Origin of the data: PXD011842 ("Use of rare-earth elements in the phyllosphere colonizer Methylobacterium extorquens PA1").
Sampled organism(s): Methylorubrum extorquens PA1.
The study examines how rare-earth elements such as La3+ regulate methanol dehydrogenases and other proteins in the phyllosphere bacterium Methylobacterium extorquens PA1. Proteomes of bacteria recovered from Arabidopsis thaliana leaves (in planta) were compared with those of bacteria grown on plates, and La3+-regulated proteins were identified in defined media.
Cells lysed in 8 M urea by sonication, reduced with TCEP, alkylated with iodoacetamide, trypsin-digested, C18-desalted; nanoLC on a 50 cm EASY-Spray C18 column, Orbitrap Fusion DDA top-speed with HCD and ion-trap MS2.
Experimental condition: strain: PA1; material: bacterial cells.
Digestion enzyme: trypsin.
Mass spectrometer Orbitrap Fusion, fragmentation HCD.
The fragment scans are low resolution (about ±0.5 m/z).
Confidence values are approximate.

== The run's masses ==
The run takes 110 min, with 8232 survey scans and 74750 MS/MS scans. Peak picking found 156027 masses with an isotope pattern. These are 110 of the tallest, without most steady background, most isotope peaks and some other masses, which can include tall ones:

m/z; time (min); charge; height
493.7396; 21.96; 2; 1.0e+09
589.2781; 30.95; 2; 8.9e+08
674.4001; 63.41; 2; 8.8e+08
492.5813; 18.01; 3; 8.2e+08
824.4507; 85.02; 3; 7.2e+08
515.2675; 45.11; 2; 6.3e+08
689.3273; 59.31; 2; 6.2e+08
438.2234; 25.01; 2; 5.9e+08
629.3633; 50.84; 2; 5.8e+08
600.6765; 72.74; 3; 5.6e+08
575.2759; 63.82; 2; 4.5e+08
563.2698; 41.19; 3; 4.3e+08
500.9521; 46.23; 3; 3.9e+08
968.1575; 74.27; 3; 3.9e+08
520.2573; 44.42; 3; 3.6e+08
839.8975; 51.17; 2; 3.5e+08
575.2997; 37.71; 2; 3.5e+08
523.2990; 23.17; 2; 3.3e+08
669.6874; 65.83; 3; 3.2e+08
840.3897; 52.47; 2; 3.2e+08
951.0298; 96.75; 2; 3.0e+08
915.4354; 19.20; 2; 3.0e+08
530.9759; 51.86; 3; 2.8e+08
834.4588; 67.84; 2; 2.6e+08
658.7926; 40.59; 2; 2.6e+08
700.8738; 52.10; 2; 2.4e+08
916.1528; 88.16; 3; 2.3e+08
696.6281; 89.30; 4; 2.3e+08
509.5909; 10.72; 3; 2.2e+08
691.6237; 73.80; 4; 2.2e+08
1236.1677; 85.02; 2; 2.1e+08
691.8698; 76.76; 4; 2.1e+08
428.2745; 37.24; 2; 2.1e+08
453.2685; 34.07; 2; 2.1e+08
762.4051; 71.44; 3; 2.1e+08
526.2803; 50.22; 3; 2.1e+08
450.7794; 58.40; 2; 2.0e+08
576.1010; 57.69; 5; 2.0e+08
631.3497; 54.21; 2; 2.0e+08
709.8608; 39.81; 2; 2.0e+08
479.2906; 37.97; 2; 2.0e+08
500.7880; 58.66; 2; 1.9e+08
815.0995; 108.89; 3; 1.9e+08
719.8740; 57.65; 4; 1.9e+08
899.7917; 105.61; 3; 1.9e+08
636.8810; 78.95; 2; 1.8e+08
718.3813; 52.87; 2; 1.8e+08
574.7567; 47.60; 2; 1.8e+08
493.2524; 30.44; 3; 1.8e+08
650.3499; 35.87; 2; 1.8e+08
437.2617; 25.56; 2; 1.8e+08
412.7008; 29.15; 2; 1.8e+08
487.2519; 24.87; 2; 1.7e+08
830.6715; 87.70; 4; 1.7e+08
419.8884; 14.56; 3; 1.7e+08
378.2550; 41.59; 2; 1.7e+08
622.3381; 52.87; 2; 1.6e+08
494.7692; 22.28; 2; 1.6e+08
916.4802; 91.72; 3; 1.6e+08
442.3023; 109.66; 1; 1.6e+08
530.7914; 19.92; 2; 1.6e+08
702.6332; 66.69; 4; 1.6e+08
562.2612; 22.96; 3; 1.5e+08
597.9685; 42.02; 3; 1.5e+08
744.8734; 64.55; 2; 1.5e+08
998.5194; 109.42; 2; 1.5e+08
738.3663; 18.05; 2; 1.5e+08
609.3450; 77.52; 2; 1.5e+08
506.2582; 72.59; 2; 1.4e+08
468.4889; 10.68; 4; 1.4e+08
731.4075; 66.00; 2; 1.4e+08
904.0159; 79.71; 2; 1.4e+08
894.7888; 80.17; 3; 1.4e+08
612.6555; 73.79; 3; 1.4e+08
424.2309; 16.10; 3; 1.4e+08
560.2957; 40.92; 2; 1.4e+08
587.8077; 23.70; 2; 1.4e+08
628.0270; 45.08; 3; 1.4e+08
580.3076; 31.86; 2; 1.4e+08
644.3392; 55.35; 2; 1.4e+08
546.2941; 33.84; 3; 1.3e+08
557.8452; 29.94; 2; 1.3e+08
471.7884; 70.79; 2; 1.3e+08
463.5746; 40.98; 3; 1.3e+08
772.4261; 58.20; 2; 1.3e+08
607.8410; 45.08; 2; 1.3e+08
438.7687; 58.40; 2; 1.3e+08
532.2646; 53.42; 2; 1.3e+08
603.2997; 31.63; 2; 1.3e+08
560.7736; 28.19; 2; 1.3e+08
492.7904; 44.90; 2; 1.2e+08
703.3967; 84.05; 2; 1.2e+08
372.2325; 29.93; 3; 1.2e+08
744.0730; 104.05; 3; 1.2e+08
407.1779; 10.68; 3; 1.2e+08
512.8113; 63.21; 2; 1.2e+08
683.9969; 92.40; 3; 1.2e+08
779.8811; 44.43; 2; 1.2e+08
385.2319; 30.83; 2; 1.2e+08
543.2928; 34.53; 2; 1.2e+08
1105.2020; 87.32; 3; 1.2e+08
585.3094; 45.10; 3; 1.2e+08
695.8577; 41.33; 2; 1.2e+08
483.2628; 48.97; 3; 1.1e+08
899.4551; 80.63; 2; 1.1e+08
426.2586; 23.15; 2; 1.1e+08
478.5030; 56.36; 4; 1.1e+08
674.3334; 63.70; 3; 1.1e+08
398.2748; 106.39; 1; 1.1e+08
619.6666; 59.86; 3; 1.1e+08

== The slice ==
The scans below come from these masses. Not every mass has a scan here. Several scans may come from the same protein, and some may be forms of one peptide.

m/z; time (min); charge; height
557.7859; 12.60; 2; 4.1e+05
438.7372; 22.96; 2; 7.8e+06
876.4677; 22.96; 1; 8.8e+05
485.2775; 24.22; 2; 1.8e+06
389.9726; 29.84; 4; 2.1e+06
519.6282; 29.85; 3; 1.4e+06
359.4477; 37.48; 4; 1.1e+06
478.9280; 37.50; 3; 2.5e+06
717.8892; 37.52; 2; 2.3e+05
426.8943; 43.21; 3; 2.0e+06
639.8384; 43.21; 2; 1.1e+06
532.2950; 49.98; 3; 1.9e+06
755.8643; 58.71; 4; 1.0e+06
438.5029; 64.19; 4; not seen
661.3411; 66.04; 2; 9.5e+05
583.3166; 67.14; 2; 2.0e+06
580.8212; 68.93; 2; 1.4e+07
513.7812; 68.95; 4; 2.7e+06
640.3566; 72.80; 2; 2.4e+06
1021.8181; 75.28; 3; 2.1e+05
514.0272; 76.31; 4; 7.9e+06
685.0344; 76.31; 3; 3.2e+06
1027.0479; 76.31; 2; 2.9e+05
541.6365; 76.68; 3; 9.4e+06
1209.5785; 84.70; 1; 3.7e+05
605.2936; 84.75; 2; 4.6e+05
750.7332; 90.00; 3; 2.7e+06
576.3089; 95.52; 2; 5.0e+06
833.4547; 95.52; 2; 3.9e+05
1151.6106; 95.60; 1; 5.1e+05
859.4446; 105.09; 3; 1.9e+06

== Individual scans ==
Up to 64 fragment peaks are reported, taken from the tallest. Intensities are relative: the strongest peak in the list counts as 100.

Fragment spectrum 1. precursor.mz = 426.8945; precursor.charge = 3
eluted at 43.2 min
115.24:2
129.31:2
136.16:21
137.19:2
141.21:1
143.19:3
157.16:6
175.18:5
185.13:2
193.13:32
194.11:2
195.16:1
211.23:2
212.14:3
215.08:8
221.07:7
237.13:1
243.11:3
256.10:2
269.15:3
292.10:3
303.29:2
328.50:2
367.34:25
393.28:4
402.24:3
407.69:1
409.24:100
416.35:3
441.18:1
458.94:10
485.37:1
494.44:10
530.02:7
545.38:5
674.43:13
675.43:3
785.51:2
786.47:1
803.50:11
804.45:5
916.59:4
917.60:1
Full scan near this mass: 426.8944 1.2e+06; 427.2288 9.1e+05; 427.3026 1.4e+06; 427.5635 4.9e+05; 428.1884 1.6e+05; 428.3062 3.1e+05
Peak labels: 175.18 y1 +R, 303.29 y2 +K, 416.35 y3 +L, 545.38 y4 +E, 674.43 y5 +E, 803.50 y6 +E, 916.59 y7 +L, 458.94 y7²⁺, 494.44 y8²⁺ +A, 530.02 y9²⁺ +A, 221.07 b2 +GY, 292.10 b3 +A, 157.16 y1-H2O, 393.28 y6-H2O²⁺, 193.13 a2, 136.16 Y immonium, 675.43 y5+i, 804.45 y6+i, 917.60 y7+i
Hits: {"GYAALEEELKR": 0.99}

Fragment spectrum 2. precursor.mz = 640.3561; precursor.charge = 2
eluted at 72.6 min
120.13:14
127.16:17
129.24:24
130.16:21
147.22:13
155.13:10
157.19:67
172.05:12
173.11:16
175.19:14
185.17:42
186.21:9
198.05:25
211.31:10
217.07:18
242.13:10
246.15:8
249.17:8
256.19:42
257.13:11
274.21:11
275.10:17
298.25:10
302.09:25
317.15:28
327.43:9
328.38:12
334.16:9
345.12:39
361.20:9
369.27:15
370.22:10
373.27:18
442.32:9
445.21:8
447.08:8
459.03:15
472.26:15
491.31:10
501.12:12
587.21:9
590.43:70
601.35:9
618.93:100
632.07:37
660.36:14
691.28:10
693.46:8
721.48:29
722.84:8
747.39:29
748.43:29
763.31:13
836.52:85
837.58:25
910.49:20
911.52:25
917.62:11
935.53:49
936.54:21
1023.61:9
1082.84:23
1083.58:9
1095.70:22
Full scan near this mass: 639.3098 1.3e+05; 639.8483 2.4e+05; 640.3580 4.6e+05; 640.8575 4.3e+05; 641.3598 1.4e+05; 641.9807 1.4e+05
Peak labels: 147.22 y1 +K, 275.10 y2 +K, 721.48 y6, 361.20 y6²⁺, 836.52 y7 +D, 935.53 y8 +V, 590.43 y10²⁺ +PF, 198.05 b2 +(carb)-GP, 345.12 b3 +F, 317.15 a3, 120.13 F immonium, 837.58 y7+i, 936.54 y8+i
Hits: {"(carb)-GPFVDGYLLKK": 0.85, "other": 0.15}

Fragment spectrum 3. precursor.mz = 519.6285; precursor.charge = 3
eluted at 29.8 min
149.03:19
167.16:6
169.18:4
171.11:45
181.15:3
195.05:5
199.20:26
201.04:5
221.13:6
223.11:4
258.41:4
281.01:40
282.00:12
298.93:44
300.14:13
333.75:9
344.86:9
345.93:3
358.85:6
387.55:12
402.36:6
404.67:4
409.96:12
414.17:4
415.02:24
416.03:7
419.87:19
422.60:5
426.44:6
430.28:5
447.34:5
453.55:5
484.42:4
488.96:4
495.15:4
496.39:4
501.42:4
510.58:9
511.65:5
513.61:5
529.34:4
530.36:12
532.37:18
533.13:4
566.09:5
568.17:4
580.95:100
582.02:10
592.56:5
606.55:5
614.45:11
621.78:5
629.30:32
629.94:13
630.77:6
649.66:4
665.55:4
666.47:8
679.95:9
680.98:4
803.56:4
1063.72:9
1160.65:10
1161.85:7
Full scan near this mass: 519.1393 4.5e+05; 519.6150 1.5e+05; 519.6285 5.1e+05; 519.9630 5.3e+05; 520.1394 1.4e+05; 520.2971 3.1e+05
Peak labels: 430.28 y4, 529.34 y5 +V, 666.47 y6 +H, 333.75 y6²⁺, 803.56 y7 +H, 402.36 y7²⁺, 1063.72 y9 +PY, 532.37 y9²⁺, 1160.65 y10 +P, 580.95 y10²⁺, 387.55 y10³⁺, 629.30 y11²⁺ +P, 679.95 y12²⁺ +T, 199.20 b2 +VV, 181.15 b2-H2O, 171.11 a2
Hits: {"VVTPPPYHHVLAAR": 0.99}

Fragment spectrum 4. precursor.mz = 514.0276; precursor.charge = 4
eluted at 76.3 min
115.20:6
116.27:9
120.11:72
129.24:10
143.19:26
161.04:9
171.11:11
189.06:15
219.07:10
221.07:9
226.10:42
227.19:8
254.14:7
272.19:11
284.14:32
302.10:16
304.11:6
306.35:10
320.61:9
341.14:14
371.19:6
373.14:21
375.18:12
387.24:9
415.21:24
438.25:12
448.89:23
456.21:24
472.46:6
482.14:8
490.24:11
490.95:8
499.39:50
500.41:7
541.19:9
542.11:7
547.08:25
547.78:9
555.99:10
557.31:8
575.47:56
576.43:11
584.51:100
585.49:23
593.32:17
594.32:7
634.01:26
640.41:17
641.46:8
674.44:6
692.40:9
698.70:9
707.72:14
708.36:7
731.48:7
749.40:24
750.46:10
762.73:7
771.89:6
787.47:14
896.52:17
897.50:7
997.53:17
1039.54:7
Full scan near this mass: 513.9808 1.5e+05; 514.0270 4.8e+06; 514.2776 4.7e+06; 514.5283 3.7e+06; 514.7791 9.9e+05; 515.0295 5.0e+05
Peak labels: 284.14 y2 +HK, 341.14 y3 +G, 456.21 y4 +N(deam), 593.32 y5 +H, 692.40 y6 +V, 749.40 y7 +G, 375.18 y7²⁺, 896.52 y8 +F, 448.89 y8²⁺, 997.53 y9 +T, 499.39 y9²⁺, 555.99 y10²⁺ +I, 371.19 y10³⁺, 584.51 y11²⁺ +G, 634.01 y12²⁺ +V, 707.72 y13²⁺ +F, 771.89 y14²⁺ +Q, 189.06 b2 +ST, 302.10 b3 +I, 415.21 b4 +L, 640.41 b6 +PQ, 787.47 b7 +F, 472.46 b9²⁺ +VG, 438.25 y4-H2O, 674.44 y6-H2O, 1039.54 b10-NH3, 161.04 a2, 387.24 a4, 171.11 b2-H2O or y3²⁺, 120.11 F immonium, 594.32 y5+i, 641.46 b6+i, 750.46 y7+i, 897.50 y8+i
Hits: {"STILPQFVGITFGVHN(deam)GHK": 0.98}

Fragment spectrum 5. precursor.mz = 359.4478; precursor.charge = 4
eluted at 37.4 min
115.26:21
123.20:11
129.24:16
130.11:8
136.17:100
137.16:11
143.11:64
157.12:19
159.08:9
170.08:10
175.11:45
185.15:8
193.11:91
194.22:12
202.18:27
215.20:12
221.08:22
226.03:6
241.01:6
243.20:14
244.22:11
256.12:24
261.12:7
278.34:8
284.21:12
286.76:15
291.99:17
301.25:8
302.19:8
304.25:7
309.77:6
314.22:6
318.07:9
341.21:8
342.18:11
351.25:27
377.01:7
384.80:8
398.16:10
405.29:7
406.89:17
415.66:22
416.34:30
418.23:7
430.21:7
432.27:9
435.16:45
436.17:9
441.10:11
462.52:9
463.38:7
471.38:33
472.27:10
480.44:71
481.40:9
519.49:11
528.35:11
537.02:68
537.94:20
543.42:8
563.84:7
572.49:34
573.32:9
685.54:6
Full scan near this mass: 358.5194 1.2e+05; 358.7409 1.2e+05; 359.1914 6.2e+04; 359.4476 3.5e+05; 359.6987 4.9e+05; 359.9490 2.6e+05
Relative to scan 1, the neutral mass is about 156.10 Da heavier. Recurring here: scan 1's b2, b3 and y1. Moved by the same mass, divided by the ion's charge: scan 1's y7²⁺ to 537.02 (y8²⁺ here).
Peak labels: 175.11 y1 +R, 415.66 y6²⁺, 480.44 y7²⁺ +E, 537.02 y8²⁺ +L, 221.08 b2 +GY, 291.99 b3 +A, 432.27 b8²⁺, 314.22 y2-NH3, 193.11 a2, 572.49 y4 or y9²⁺, 136.17 Y immonium
Hits: {"GYAALEEELKRR": 0.99}

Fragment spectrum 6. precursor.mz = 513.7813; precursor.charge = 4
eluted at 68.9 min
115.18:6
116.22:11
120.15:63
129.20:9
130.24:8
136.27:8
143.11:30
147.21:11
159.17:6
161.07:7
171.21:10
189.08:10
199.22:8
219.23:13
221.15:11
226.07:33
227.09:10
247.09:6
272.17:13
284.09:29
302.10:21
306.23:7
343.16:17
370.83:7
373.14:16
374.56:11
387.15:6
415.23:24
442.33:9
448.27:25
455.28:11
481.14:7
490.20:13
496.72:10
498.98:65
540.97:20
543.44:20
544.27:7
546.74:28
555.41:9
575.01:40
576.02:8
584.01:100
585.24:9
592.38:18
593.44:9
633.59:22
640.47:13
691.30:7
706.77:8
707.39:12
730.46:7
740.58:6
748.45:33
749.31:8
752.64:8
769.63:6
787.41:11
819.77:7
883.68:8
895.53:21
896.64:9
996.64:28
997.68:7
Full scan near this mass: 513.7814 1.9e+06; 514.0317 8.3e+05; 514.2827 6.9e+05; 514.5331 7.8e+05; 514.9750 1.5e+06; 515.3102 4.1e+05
Relative to scan 4, this peptide measures about 0.99 Da lighter. Shared peaks include that scan's b4, b6, b7, y2, y9²⁺, y10³⁺, y11²⁺ and y12²⁺.
Peak labels: 147.21 y1 +K, 284.09 y2 +H, 455.28 y4 +NG, 592.38 y5 +H, 691.30 y6 +V, 748.45 y7 +G, 895.53 y8 +F, 448.27 y8²⁺, 996.64 y9 +T, 498.98 y9²⁺, 555.41 y10²⁺ +I, 370.83 y10³⁺, 584.01 y11²⁺ +G, 633.59 y12²⁺ +V, 819.77 y15²⁺ +PQF, 189.08 b2 +ST, 302.10 b3 +I, 415.23 b4 +L, 640.47 b6 +PQ, 787.41 b7 +F, 129.20 y1-H2O, 730.46 y7-H2O, 575.01 y11-H2O²⁺, 769.63 b7-H2O, 161.07 a2, 171.21 b2-H2O or y3²⁺, 120.15 F immonium, 593.44 y5+i, 749.31 y7+i, 896.64 y8+i, 997.68 y9+i
Hits: {"STILPQFVGITFGVHNGHK": 0.99}

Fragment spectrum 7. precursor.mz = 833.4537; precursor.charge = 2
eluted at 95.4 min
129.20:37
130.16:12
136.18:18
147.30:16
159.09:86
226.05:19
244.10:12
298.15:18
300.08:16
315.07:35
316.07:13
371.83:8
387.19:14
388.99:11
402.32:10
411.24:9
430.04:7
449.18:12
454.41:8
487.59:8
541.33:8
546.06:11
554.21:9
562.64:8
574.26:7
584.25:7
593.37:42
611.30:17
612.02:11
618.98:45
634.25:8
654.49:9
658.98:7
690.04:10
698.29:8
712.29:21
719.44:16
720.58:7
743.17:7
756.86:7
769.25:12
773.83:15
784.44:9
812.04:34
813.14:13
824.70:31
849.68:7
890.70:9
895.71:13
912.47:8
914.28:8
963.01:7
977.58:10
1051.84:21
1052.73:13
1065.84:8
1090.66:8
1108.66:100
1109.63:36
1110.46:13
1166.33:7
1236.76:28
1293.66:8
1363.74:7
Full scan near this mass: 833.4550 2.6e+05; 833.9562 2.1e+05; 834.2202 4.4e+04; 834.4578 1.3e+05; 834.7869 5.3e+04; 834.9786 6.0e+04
Peak labels: 147.30 y1 +K, 593.37 y5, 1051.84 y9, 1108.66 y10 +G, 1236.76 y11 +K, 618.98 y11²⁺, 244.10 b2 +(carb)-SL, 712.29 b6, 1293.66 b11, 129.20 y1-H2O, 1090.66 y10-H2O, 546.06 y10-H2O²⁺, 226.05 b2-H2O, 541.33 b4-NH3, 402.32 a3, 824.70 precursor-H2O²⁺, 136.18 Y immonium, 159.09 W immonium, 1052.73 y9+i, 1109.63 y10+i
Hits: {"(carb)-SLWKGPFVDGYLLK": 0.85, "other": 0.15}

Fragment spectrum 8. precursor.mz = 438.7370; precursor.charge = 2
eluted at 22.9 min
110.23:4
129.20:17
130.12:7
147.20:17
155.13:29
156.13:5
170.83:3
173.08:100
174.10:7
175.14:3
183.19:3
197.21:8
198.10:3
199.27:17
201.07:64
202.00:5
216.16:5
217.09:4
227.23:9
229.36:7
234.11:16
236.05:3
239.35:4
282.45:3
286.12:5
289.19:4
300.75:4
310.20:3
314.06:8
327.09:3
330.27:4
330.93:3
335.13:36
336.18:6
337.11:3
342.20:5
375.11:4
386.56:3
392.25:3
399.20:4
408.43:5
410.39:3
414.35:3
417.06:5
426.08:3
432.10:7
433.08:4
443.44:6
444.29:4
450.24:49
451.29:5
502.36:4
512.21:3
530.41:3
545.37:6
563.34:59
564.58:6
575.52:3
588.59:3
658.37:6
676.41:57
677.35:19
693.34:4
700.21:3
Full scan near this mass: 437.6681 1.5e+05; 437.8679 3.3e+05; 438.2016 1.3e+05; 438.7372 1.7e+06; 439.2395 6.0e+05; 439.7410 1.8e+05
Peak labels: 147.20 y1 +K, 234.11 y2 +S, 335.13 y3 +T, 450.24 y4 +D, 563.34 y5 +I, 676.41 y6 +I, 201.07 b2 +AE, 314.06 b3 +I, 129.20 y1-H2O, 216.16 y2-H2O, 545.37 y5-H2O, 658.37 y6-H2O, 173.08 a2, 286.12 a3, 451.29 y4+i, 677.35 y6+i
Hits: {"AEIIDTSK": 0.99}

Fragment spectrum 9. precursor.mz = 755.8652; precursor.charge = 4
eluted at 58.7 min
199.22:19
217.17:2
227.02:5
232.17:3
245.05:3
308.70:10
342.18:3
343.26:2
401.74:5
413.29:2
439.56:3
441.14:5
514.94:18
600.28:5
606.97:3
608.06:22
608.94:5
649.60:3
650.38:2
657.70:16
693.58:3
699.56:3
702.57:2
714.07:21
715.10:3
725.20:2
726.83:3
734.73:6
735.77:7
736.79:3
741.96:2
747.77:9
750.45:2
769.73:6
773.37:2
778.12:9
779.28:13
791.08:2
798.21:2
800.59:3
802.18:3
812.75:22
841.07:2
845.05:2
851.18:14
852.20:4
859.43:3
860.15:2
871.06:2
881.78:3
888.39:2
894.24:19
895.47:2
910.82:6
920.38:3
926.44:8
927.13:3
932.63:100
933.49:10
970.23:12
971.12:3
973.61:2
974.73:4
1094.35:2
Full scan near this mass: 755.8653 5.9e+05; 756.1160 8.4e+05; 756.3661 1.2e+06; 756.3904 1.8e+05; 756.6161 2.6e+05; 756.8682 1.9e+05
Peak labels: 232.17 y2 +GR, 308.70 y5²⁺ +VRE, 514.94 y9²⁺, 608.06 y11²⁺ +GE, 657.70 y12²⁺ +V, 714.07 y13²⁺ +L, 778.12 y14²⁺ +Q, 859.43 y15²⁺ +Y, 812.75 y21³⁺, 970.23 y25³⁺, 342.18 b3 +LLD, 932.63 b16²⁺, 199.22 a2, 851.18 y22³⁺ or y15-NH3²⁺
Hits: {"LLDEDTEEEKTYQLVGEPEADVREGR": 0.99}

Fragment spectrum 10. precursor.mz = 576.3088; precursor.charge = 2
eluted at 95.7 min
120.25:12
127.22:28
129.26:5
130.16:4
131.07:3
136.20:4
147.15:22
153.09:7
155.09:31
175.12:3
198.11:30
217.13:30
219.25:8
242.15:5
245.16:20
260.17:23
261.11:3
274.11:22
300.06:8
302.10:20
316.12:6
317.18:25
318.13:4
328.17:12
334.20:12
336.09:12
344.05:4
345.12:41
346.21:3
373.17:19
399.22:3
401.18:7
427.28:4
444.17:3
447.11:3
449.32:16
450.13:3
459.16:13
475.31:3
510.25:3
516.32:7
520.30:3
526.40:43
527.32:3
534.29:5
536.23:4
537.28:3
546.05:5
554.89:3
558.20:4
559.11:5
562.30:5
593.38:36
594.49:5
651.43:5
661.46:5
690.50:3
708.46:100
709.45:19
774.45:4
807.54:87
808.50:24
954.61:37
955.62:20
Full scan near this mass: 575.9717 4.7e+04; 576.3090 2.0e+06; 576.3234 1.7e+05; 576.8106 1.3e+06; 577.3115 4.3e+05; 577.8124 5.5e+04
Compared with scan 2, this peptide measures about 128.09 Da lighter. Recurring here: scan 2's b2, b3 and y1. Moved by the same mass, divided by the ion's charge: that scan's y6 to 593.38 (y5 here), y7 to 708.46 (y6 here), y8 to 807.54 (y7 here), y10²⁺ to 526.40 (y9²⁺ here).
Peak labels: 147.15 y1 +K, 260.17 y2 +L, 373.17 y3 +L, 536.23 y4 +Y, 593.38 y5 +G, 708.46 y6 +D, 807.54 y7 +V, 954.61 y8 +F, 526.40 y9²⁺ +P, 198.11 b2 +(carb)-GP, 345.12 b3 +F, 444.17 b4 +V, 242.15 y2-H2O, 690.50 y6-H2O, 317.18 a3, 120.25 F immonium, 136.20 Y immonium, 594.49 y5+i, 709.45 y6+i, 808.50 y7+i, 955.62 y8+i
Hits: {"(carb)-GPFVDGYLLK": 0.85, "other": 0.15}

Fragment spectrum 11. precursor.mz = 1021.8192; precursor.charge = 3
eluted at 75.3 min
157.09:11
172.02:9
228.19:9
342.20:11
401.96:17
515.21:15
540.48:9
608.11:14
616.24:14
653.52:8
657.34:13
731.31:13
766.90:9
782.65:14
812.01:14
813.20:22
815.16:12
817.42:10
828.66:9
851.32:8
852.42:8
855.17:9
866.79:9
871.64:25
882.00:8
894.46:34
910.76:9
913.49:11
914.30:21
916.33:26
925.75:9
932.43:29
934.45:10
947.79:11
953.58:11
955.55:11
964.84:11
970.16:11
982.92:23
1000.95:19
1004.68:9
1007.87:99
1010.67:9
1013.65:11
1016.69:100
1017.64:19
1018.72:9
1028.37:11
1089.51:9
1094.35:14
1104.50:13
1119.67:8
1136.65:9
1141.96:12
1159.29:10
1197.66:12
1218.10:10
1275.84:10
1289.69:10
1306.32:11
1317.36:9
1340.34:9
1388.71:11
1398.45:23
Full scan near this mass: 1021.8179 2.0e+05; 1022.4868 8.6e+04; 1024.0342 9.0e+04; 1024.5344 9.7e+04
Peak labels: 616.24 y5, 731.31 y6 +D, 401.96 y7²⁺ +A, 1028.37 y9 +PE, 657.34 y12²⁺ +VGE, 1218.10 y21²⁺, 1275.84 y22²⁺ +D, 1340.34 y23²⁺ +E, 932.43 y24³⁺ +D, 157.09 b1 +(carb)-L, 925.75 b15²⁺, 913.49 y8-H2O
Hits: {"(carb)-LLDEDTEEEKTYQLVGEPEADVREGR": 0.35, "other": 0.65}

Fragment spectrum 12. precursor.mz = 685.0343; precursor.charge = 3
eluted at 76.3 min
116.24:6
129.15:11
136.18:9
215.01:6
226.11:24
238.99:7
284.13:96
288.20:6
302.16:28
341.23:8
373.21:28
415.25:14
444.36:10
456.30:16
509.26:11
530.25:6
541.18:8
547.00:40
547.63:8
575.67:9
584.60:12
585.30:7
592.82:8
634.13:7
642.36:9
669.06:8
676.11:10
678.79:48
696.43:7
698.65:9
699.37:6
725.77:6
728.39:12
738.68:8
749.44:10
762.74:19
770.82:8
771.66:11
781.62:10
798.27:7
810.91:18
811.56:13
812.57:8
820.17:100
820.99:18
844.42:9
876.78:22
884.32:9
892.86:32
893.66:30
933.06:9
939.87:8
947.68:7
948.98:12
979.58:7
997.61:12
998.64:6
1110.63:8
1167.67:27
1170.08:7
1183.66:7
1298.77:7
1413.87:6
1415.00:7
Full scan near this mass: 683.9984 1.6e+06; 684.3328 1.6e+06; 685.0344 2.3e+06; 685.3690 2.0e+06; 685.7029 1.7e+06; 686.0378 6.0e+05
The same neutral mass as scan 4, at another charge and at about the same time. Recurring here: scan 4's y2, y3, y4, y7, y9, y11²⁺, y12²⁺ and y14²⁺.
Peak labels: 284.13 y2 +HK, 341.23 y3 +G, 456.30 y4 +N(deam), 749.44 y7 +GVH, 997.61 y9 +TF, 1110.63 y10 +I, 1167.67 y11 +G, 584.60 y11²⁺, 634.13 y12²⁺ +V, 1413.87 y13 +F, 771.66 y14²⁺ +Q, 820.17 y15²⁺ +P, 933.06 y17²⁺ +IL, 302.16 b3 +STI, 415.25 b4 +L, 129.15 y1-H2O, 979.58 y9-H2O, 810.91 y15-H2O²⁺, 547.00 y15³⁺ or y10-H2O²⁺, 876.78 y16²⁺ or b17-H2O²⁺, 678.79 precursor-H2O³⁺, 998.64 y9+i
Hits: {"STILPQFVGITFGVHN(deam)GHK": 0.95}

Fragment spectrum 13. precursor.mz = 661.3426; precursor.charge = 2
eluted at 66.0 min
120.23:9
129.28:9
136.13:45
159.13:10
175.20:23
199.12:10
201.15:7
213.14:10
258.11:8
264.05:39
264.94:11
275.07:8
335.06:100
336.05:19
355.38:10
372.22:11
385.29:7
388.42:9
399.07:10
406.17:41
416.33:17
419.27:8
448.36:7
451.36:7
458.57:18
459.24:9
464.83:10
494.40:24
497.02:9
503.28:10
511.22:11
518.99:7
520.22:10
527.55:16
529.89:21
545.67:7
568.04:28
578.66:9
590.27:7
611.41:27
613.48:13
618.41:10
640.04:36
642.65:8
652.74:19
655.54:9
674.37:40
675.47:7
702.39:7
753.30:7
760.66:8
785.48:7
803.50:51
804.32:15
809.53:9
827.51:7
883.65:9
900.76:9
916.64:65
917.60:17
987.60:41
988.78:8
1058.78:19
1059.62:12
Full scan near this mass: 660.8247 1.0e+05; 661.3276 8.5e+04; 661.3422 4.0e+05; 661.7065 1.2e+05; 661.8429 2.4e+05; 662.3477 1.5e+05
Relative to scan 1, this peptide measures about 43.01 Da heavier. The peaks in common include scan 1's y1, y3, y5, y6, y7, y8²⁺ and y9²⁺. Shifted by that mass: scan 1's b2 to 264.05, b3 to 335.06.
Peak labels: 175.20 y1 +R, 416.33 y3 +LK, 674.37 y5 +EE, 803.50 y6 +E, 916.64 y7 +L, 987.60 y8 +A, 494.40 y8²⁺, 529.89 y9²⁺ +A, 611.41 y10²⁺ +Y, 264.05 b2 +(carb)-GY, 335.06 b3 +A, 406.17 b4 +A, 785.48 y6-H2O, 136.13 Y immonium, 675.47 y5+i, 804.32 y6+i, 917.60 y7+i, 988.78 y8+i
Hits: {"(carb)-GYAALEEELKR": 0.90}

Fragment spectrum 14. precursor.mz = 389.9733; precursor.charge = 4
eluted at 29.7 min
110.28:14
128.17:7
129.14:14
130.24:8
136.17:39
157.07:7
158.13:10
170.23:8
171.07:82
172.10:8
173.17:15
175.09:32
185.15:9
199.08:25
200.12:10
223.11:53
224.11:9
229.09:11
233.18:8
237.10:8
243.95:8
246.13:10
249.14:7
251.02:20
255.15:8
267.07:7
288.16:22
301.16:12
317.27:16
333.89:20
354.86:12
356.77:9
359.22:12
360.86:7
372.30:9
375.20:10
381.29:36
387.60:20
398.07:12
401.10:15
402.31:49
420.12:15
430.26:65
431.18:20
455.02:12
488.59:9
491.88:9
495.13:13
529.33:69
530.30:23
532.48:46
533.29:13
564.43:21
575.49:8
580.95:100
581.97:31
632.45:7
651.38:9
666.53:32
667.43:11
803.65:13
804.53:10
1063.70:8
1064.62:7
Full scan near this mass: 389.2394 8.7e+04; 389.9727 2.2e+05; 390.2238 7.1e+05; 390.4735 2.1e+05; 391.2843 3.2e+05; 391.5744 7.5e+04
Same neutral mass as scan 3, in a different charge state and at about the same time. Recurring here: that scan's y5, y6, y6²⁺, y7²⁺, y9, y9²⁺, y10²⁺ and y10³⁺.
Peak labels: 175.09 y1 +R, 246.13 y2 +A, 317.27 y3 +A, 430.26 y4 +L, 529.33 y5 +V, 666.53 y6 +H, 333.89 y6²⁺, 402.31 y7²⁺ +H, 1063.70 y9 +PY, 532.48 y9²⁺, 580.95 y10²⁺ +P, 387.60 y10³⁺, 420.12 y11³⁺ +P, 199.08 b2 +VV, 564.43 b10²⁺, 157.07 y1-H2O, 229.09 y2-NH3, 171.07 a2, 136.17 Y immonium, 431.18 y4+i, 530.30 y5+i, 667.43 y6+i
Hits: {"VVTPPPYHHVLAAR": 0.99}

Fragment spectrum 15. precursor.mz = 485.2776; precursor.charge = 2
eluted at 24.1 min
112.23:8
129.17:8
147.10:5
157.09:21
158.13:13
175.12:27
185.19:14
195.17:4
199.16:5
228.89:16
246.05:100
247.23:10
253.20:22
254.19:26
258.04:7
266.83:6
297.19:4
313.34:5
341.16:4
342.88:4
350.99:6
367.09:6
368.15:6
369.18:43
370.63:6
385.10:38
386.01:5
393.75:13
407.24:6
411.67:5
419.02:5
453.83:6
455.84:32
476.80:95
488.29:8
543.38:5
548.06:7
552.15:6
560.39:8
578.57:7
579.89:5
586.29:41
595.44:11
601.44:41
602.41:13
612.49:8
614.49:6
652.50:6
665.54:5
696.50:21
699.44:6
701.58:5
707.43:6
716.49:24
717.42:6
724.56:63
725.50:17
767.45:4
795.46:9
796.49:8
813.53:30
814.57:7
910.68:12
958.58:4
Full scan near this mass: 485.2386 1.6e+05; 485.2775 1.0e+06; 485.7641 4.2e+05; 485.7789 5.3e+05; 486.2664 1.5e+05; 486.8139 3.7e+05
Peak labels: 175.12 y1 +R, 246.05 y2 +A, 488.29 y4 +LE, 601.44 y5 +L, 716.49 y6 +D, 813.53 y7 +P, 407.24 y7²⁺, 254.19 b2 +RP, 369.18 b3 +D, 595.44 b5 +LL, 724.56 b6 +E, 795.46 b7 +A, 157.09 y1-H2O, 699.44 y6-NH3, 707.43 b6-NH3, 129.17 a1, 341.16 a3, 696.50 a6, 767.45 a7, 602.41 y5+i, 717.42 y6+i, 725.50 b6+i, 814.57 y7+i
Hits: {"RPDLLEAR": 0.99}

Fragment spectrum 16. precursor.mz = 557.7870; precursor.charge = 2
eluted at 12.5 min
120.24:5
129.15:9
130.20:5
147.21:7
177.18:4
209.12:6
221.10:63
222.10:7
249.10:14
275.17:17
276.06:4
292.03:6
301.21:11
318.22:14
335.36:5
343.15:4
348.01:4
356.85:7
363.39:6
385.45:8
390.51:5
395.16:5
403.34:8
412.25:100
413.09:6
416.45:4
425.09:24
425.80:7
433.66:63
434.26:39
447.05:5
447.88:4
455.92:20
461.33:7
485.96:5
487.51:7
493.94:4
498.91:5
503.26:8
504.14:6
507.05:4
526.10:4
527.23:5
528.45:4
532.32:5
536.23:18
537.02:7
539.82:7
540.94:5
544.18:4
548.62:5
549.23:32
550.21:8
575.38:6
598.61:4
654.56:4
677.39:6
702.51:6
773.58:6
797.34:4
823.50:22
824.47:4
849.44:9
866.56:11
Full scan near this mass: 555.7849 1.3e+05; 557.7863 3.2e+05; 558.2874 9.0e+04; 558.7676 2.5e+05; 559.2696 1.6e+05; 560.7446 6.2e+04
Peak labels: nothing assigned
Hits: unidentified

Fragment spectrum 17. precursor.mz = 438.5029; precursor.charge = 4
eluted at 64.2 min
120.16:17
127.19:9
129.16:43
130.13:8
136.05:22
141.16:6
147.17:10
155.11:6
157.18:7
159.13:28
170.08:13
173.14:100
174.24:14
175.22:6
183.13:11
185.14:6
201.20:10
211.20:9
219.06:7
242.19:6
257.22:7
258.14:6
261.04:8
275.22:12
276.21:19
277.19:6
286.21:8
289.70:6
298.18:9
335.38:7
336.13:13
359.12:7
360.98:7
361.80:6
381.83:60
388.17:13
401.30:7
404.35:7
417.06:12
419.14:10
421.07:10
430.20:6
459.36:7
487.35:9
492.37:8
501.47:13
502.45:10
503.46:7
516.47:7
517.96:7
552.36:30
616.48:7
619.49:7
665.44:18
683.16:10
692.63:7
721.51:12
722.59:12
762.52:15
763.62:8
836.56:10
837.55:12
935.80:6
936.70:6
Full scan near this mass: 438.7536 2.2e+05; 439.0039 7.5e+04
Relative to scan 2, the neutral mass is about 471.28 Da heavier. Shared peaks include that scan's y1, y2, y6 and y7.
Peak labels: 147.17 y1 +K, 275.22 y2 +K, 501.47 y4 +LL, 721.51 y6 +GY, 836.56 y7 +D, 419.14 y7²⁺, 683.16 y12²⁺, 201.20 b2 +SL, 335.38 b6²⁺, 129.16 y1-H2O, 257.22 y2-H2O, 459.36 y8-H2O²⁺, 183.13 b2-H2O, 173.14 a2, 487.35 a4, 120.16 F immonium, 136.05 Y immonium, 159.13 W immonium
Hits: {"SLWKGPFVDGYLLKK": 0.99}

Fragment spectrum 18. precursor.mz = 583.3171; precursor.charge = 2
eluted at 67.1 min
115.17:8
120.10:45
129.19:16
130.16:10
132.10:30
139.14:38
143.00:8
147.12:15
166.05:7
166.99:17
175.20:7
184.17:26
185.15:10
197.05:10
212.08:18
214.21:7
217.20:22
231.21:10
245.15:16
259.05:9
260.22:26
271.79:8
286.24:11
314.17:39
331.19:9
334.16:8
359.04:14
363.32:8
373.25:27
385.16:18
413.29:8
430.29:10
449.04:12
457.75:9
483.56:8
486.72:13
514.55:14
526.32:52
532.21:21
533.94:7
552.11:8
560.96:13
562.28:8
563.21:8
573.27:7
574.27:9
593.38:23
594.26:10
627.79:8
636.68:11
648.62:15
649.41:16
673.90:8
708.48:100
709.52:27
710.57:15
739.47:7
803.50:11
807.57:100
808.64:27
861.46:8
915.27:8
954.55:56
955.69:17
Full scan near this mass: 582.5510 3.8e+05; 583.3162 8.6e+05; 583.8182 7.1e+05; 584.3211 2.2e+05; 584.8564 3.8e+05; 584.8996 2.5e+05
Relative to scan 10, this peptide measures about 14.02 Da heavier. Shared peaks include scan 10's y1, y2, y3, y5, y6, y7, y8 and y9²⁺. Shifted by that mass: scan 10's b2 to 212.08, b3 to 359.04.
Peak labels: 147.12 y1 +K, 260.22 y2 +L, 373.25 y3 +L, 593.38 y5 +GY, 708.48 y6 +D, 807.57 y7 +V, 954.55 y8 +F, 526.32 y9²⁺ +P, 115.17 b1 +(cam)-G, 212.08 b2 +P, 359.04 b3 +F, 573.27 b5 +VD, 129.19 y1-H2O, 184.17 a2, 331.19 a3, 430.29 a4, 574.27 precursor-H2O²⁺, 120.10 F immonium, 594.26 y5+i, 709.52 y6+i, 808.64 y7+i, 955.69 y8+i
Hits: {"(cam)-GPFVDGYLLK": 0.80, "other": 0.20}

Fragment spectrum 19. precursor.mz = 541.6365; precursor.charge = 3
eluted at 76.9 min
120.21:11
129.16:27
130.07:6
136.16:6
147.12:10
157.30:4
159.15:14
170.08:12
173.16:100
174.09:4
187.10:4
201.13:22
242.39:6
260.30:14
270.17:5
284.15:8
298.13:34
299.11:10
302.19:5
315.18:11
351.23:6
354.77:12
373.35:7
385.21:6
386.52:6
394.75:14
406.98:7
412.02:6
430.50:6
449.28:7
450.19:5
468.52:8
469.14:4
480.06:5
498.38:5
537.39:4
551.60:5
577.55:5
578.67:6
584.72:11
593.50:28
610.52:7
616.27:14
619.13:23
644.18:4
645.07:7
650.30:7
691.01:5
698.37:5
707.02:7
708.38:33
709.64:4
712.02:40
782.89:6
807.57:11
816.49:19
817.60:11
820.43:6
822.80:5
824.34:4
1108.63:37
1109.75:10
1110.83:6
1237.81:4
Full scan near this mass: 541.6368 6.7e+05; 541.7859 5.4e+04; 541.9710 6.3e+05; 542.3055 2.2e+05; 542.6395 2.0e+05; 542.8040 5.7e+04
Relative to scan 7, this peptide measures about 43.01 Da lighter. Shared peaks include scan 7's y1, y5, y10 and y11²⁺. Shifted by that mass: that scan's b2 to 201.13.
Peak labels: 147.12 y1 +K, 260.30 y2 +L, 373.35 y3 +L, 593.50 y5 +GY, 708.38 y6 +D, 354.77 y6²⁺, 807.57 y7 +V, 1108.63 y10 +GPF, 619.13 y11²⁺ +K, 712.02 y12²⁺ +W, 201.13 b2 +SL, 816.49 b7, 129.16 y1-H2O, 498.38 b4-NH3, 449.28 b8-H2O²⁺, 173.16 a2, 120.21 F immonium, 136.16 Y immonium, 159.15 W immonium, 817.60 b7+i, 1109.75 y10+i
Hits: {"SLWKGPFVDGYLLK": 0.99}

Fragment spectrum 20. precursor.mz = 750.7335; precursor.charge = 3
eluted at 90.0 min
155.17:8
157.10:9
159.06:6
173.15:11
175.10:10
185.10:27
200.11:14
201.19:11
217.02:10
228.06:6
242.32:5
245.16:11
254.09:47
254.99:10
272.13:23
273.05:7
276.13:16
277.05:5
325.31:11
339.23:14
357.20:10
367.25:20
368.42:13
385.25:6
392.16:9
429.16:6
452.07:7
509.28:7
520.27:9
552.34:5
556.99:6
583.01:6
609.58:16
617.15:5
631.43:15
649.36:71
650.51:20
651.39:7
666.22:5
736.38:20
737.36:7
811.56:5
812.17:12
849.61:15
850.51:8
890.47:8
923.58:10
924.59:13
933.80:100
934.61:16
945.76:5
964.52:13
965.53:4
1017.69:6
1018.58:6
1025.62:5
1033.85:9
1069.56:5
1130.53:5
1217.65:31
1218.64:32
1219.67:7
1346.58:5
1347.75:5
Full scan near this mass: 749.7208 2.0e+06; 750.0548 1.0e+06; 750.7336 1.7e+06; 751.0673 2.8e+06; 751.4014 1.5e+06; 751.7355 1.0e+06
Peak labels: 175.10 y1 +R, 276.13 y2 +T, 552.34 y4 +FE, 649.36 y5 +P, 325.31 y5²⁺, 736.38 y6 +S, 849.61 y7 +L, 964.52 y8 +D, 1217.65 y11 +PGV, 609.58 y11²⁺, 1346.58 y12 +E, 811.56 y14²⁺ +FK, 933.80 y16²⁺ +PF, 1033.85 y18²⁺ +SI, 185.10 b2 +LA, 272.13 b3 +S, 385.25 b4 +I, 1130.53 b10, 923.58 b17²⁺, 631.43 y5-H2O, 924.59 y16-H2O²⁺, 254.09 b3-H2O, 367.25 b4-H2O, 556.99 b10-H2O²⁺, 157.10 a2 or y1-H2O, 650.51 y5+i, 737.36 y6+i, 850.51 y7+i, 965.53 y8+i, 1347.75 y12+i
Hits: {"LASIPFFKEPGVDLSPFETR": 0.99}

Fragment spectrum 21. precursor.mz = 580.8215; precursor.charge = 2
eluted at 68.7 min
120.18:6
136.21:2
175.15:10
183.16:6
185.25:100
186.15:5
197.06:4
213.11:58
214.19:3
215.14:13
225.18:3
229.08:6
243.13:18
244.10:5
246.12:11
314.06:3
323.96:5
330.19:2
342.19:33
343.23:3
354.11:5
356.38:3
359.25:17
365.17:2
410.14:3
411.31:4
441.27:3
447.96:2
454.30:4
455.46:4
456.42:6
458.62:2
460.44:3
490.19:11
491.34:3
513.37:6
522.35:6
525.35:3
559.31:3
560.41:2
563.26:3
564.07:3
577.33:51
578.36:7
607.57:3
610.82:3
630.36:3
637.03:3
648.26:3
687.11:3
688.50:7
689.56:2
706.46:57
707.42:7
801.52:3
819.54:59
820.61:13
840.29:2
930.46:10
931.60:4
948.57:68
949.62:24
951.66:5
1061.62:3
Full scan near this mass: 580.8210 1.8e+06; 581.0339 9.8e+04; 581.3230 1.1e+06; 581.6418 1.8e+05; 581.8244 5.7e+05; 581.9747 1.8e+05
Peak labels: 175.15 y1 +R, 246.12 y2 +A, 359.25 y3 +I, 490.19 y4 +M, 577.33 y5 +S, 706.46 y6 +E, 819.54 y7 +L, 948.57 y8 +E, 1061.62 y9 +L, 213.11 b2 +VL, 342.19 b3 +E, 455.46 b4 +L, 229.08 y2-NH3, 559.31 y5-H2O, 688.50 y6-H2O, 801.52 y7-H2O, 930.46 y8-H2O, 185.25 a2, 491.34 y4+i, 578.36 y5+i, 689.56 y6-H2O+i, 707.42 y6+i, 820.61 y7+i, 949.62 y8+i
Hits: {"VLELESMIAR": 0.99}

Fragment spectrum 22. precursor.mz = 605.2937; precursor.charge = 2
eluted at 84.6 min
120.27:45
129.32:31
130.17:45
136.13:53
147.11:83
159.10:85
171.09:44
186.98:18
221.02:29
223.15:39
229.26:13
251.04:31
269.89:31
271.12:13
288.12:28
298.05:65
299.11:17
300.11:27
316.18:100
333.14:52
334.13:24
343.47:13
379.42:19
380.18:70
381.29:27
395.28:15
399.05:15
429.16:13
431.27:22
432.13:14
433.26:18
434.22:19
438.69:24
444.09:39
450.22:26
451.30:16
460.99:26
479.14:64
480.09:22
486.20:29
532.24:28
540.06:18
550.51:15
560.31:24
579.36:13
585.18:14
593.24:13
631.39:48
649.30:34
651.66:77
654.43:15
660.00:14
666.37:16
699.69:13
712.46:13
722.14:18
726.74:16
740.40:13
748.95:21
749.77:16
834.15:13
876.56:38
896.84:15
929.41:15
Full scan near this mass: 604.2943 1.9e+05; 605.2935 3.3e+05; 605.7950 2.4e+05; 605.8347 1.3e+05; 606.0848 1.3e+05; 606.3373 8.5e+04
Peak labels: 147.11 y2 +GA, 333.14 y3 +W, 251.04 b2 +SY, 380.18 b3 +E, 479.14 b4 +V, 649.30 b6 +VA, 560.31 b5-H2O, 223.15 a2, 136.13 Y immonium, 159.10 W immonium, 480.09 b4+i
Hits: {"SYEVVAVEWGA": 0.99}

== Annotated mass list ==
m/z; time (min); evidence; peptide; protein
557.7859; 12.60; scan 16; unknown; -
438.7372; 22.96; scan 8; AEIIDTSK; greA
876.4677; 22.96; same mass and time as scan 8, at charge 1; AEIIDTSK; greA
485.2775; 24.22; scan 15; RPDLLEAR; Crp/Fnr family transcriptional regulator (A0A1S1P0Y5)
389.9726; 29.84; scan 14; VVTPPPYHHVLAAR; Crp/Fnr family transcriptional regulator (A0A1S1P0Y5)
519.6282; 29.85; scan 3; VVTPPPYHHVLAAR; Crp/Fnr family transcriptional regulator (A0A1S1P0Y5)
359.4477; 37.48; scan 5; GYAALEEELKRR; greA
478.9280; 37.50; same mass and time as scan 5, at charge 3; GYAALEEELKRR; greA
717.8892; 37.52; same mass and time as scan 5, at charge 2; GYAALEEELKRR; greA
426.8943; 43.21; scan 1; GYAALEEELKR; greA
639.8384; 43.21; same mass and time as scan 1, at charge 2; GYAALEEELKR; greA
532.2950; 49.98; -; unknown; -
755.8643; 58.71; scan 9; LLDEDTEEEKTYQLVGEPEADVREGR; greA
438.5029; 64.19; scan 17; SLWKGPFVDGYLLKK; rpsS
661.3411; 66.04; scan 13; (carb)-GYAALEEELKR; greA
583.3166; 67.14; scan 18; (cam)-GPFVDGYLLK (uncertain); rpsS, if the peptide is right
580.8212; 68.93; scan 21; VLELESMIAR; greA
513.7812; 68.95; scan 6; STILPQFVGITFGVHNGHK; rpsS
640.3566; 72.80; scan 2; (carb)-GPFVDGYLLKK; rpsS
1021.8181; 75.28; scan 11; (carb)-LLDEDTEEEKTYQLVGEPEADVREGR (only a guess); greA, if the peptide is right
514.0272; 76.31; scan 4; STILPQFVGITFGVHN(deam)GHK; rpsS
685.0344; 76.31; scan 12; STILPQFVGITFGVHN(deam)GHK; rpsS
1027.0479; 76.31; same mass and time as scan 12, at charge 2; STILPQFVGITFGVHN(deam)GHK; rpsS
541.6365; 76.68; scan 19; SLWKGPFVDGYLLK; rpsS
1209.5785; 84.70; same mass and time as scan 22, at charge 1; SYEVVAVEWGA; greA
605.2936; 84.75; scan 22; SYEVVAVEWGA; greA
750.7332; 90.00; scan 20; LASIPFFKEPGVDLSPFETR; Crp/Fnr family transcriptional regulator (A0A1S1P0Y5)
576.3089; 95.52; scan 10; (carb)-GPFVDGYLLK; rpsS
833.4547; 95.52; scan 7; (carb)-SLWKGPFVDGYLLK; rpsS
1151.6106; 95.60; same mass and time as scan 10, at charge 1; (carb)-GPFVDGYLLK; rpsS
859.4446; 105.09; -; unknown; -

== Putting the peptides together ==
- Scans 1, 5, 8, 9, 13, 21 and 22: 6 peptides of Transcription elongation factor GreA (greA, A0A1S1P4F8, Methylorubrum extorquens). These scans cover residues 12-23, 64-81, 95-120 and 150-160 of its 160 residues. Scan 11 may belong here too.
- Scans 2, 4, 6, 7, 10, 12, 17 and 19: 5 peptides of Small ribosomal subunit protein uS19 (rpsS, A9W4Q5, Methylorubrum extorquens). These scans cover residues 4-18 and 38-56 of its 92 residues. Scan 18 may belong here too.
- Scans 3, 14, 15 and 20: 3 peptides of Crp/Fnr family transcriptional regulator (BK022_19890, A0A1S1P0Y5, Methylorubrum extorquens). These scans cover residues 6-25, 173-186 and 218-225 of its 234 residues.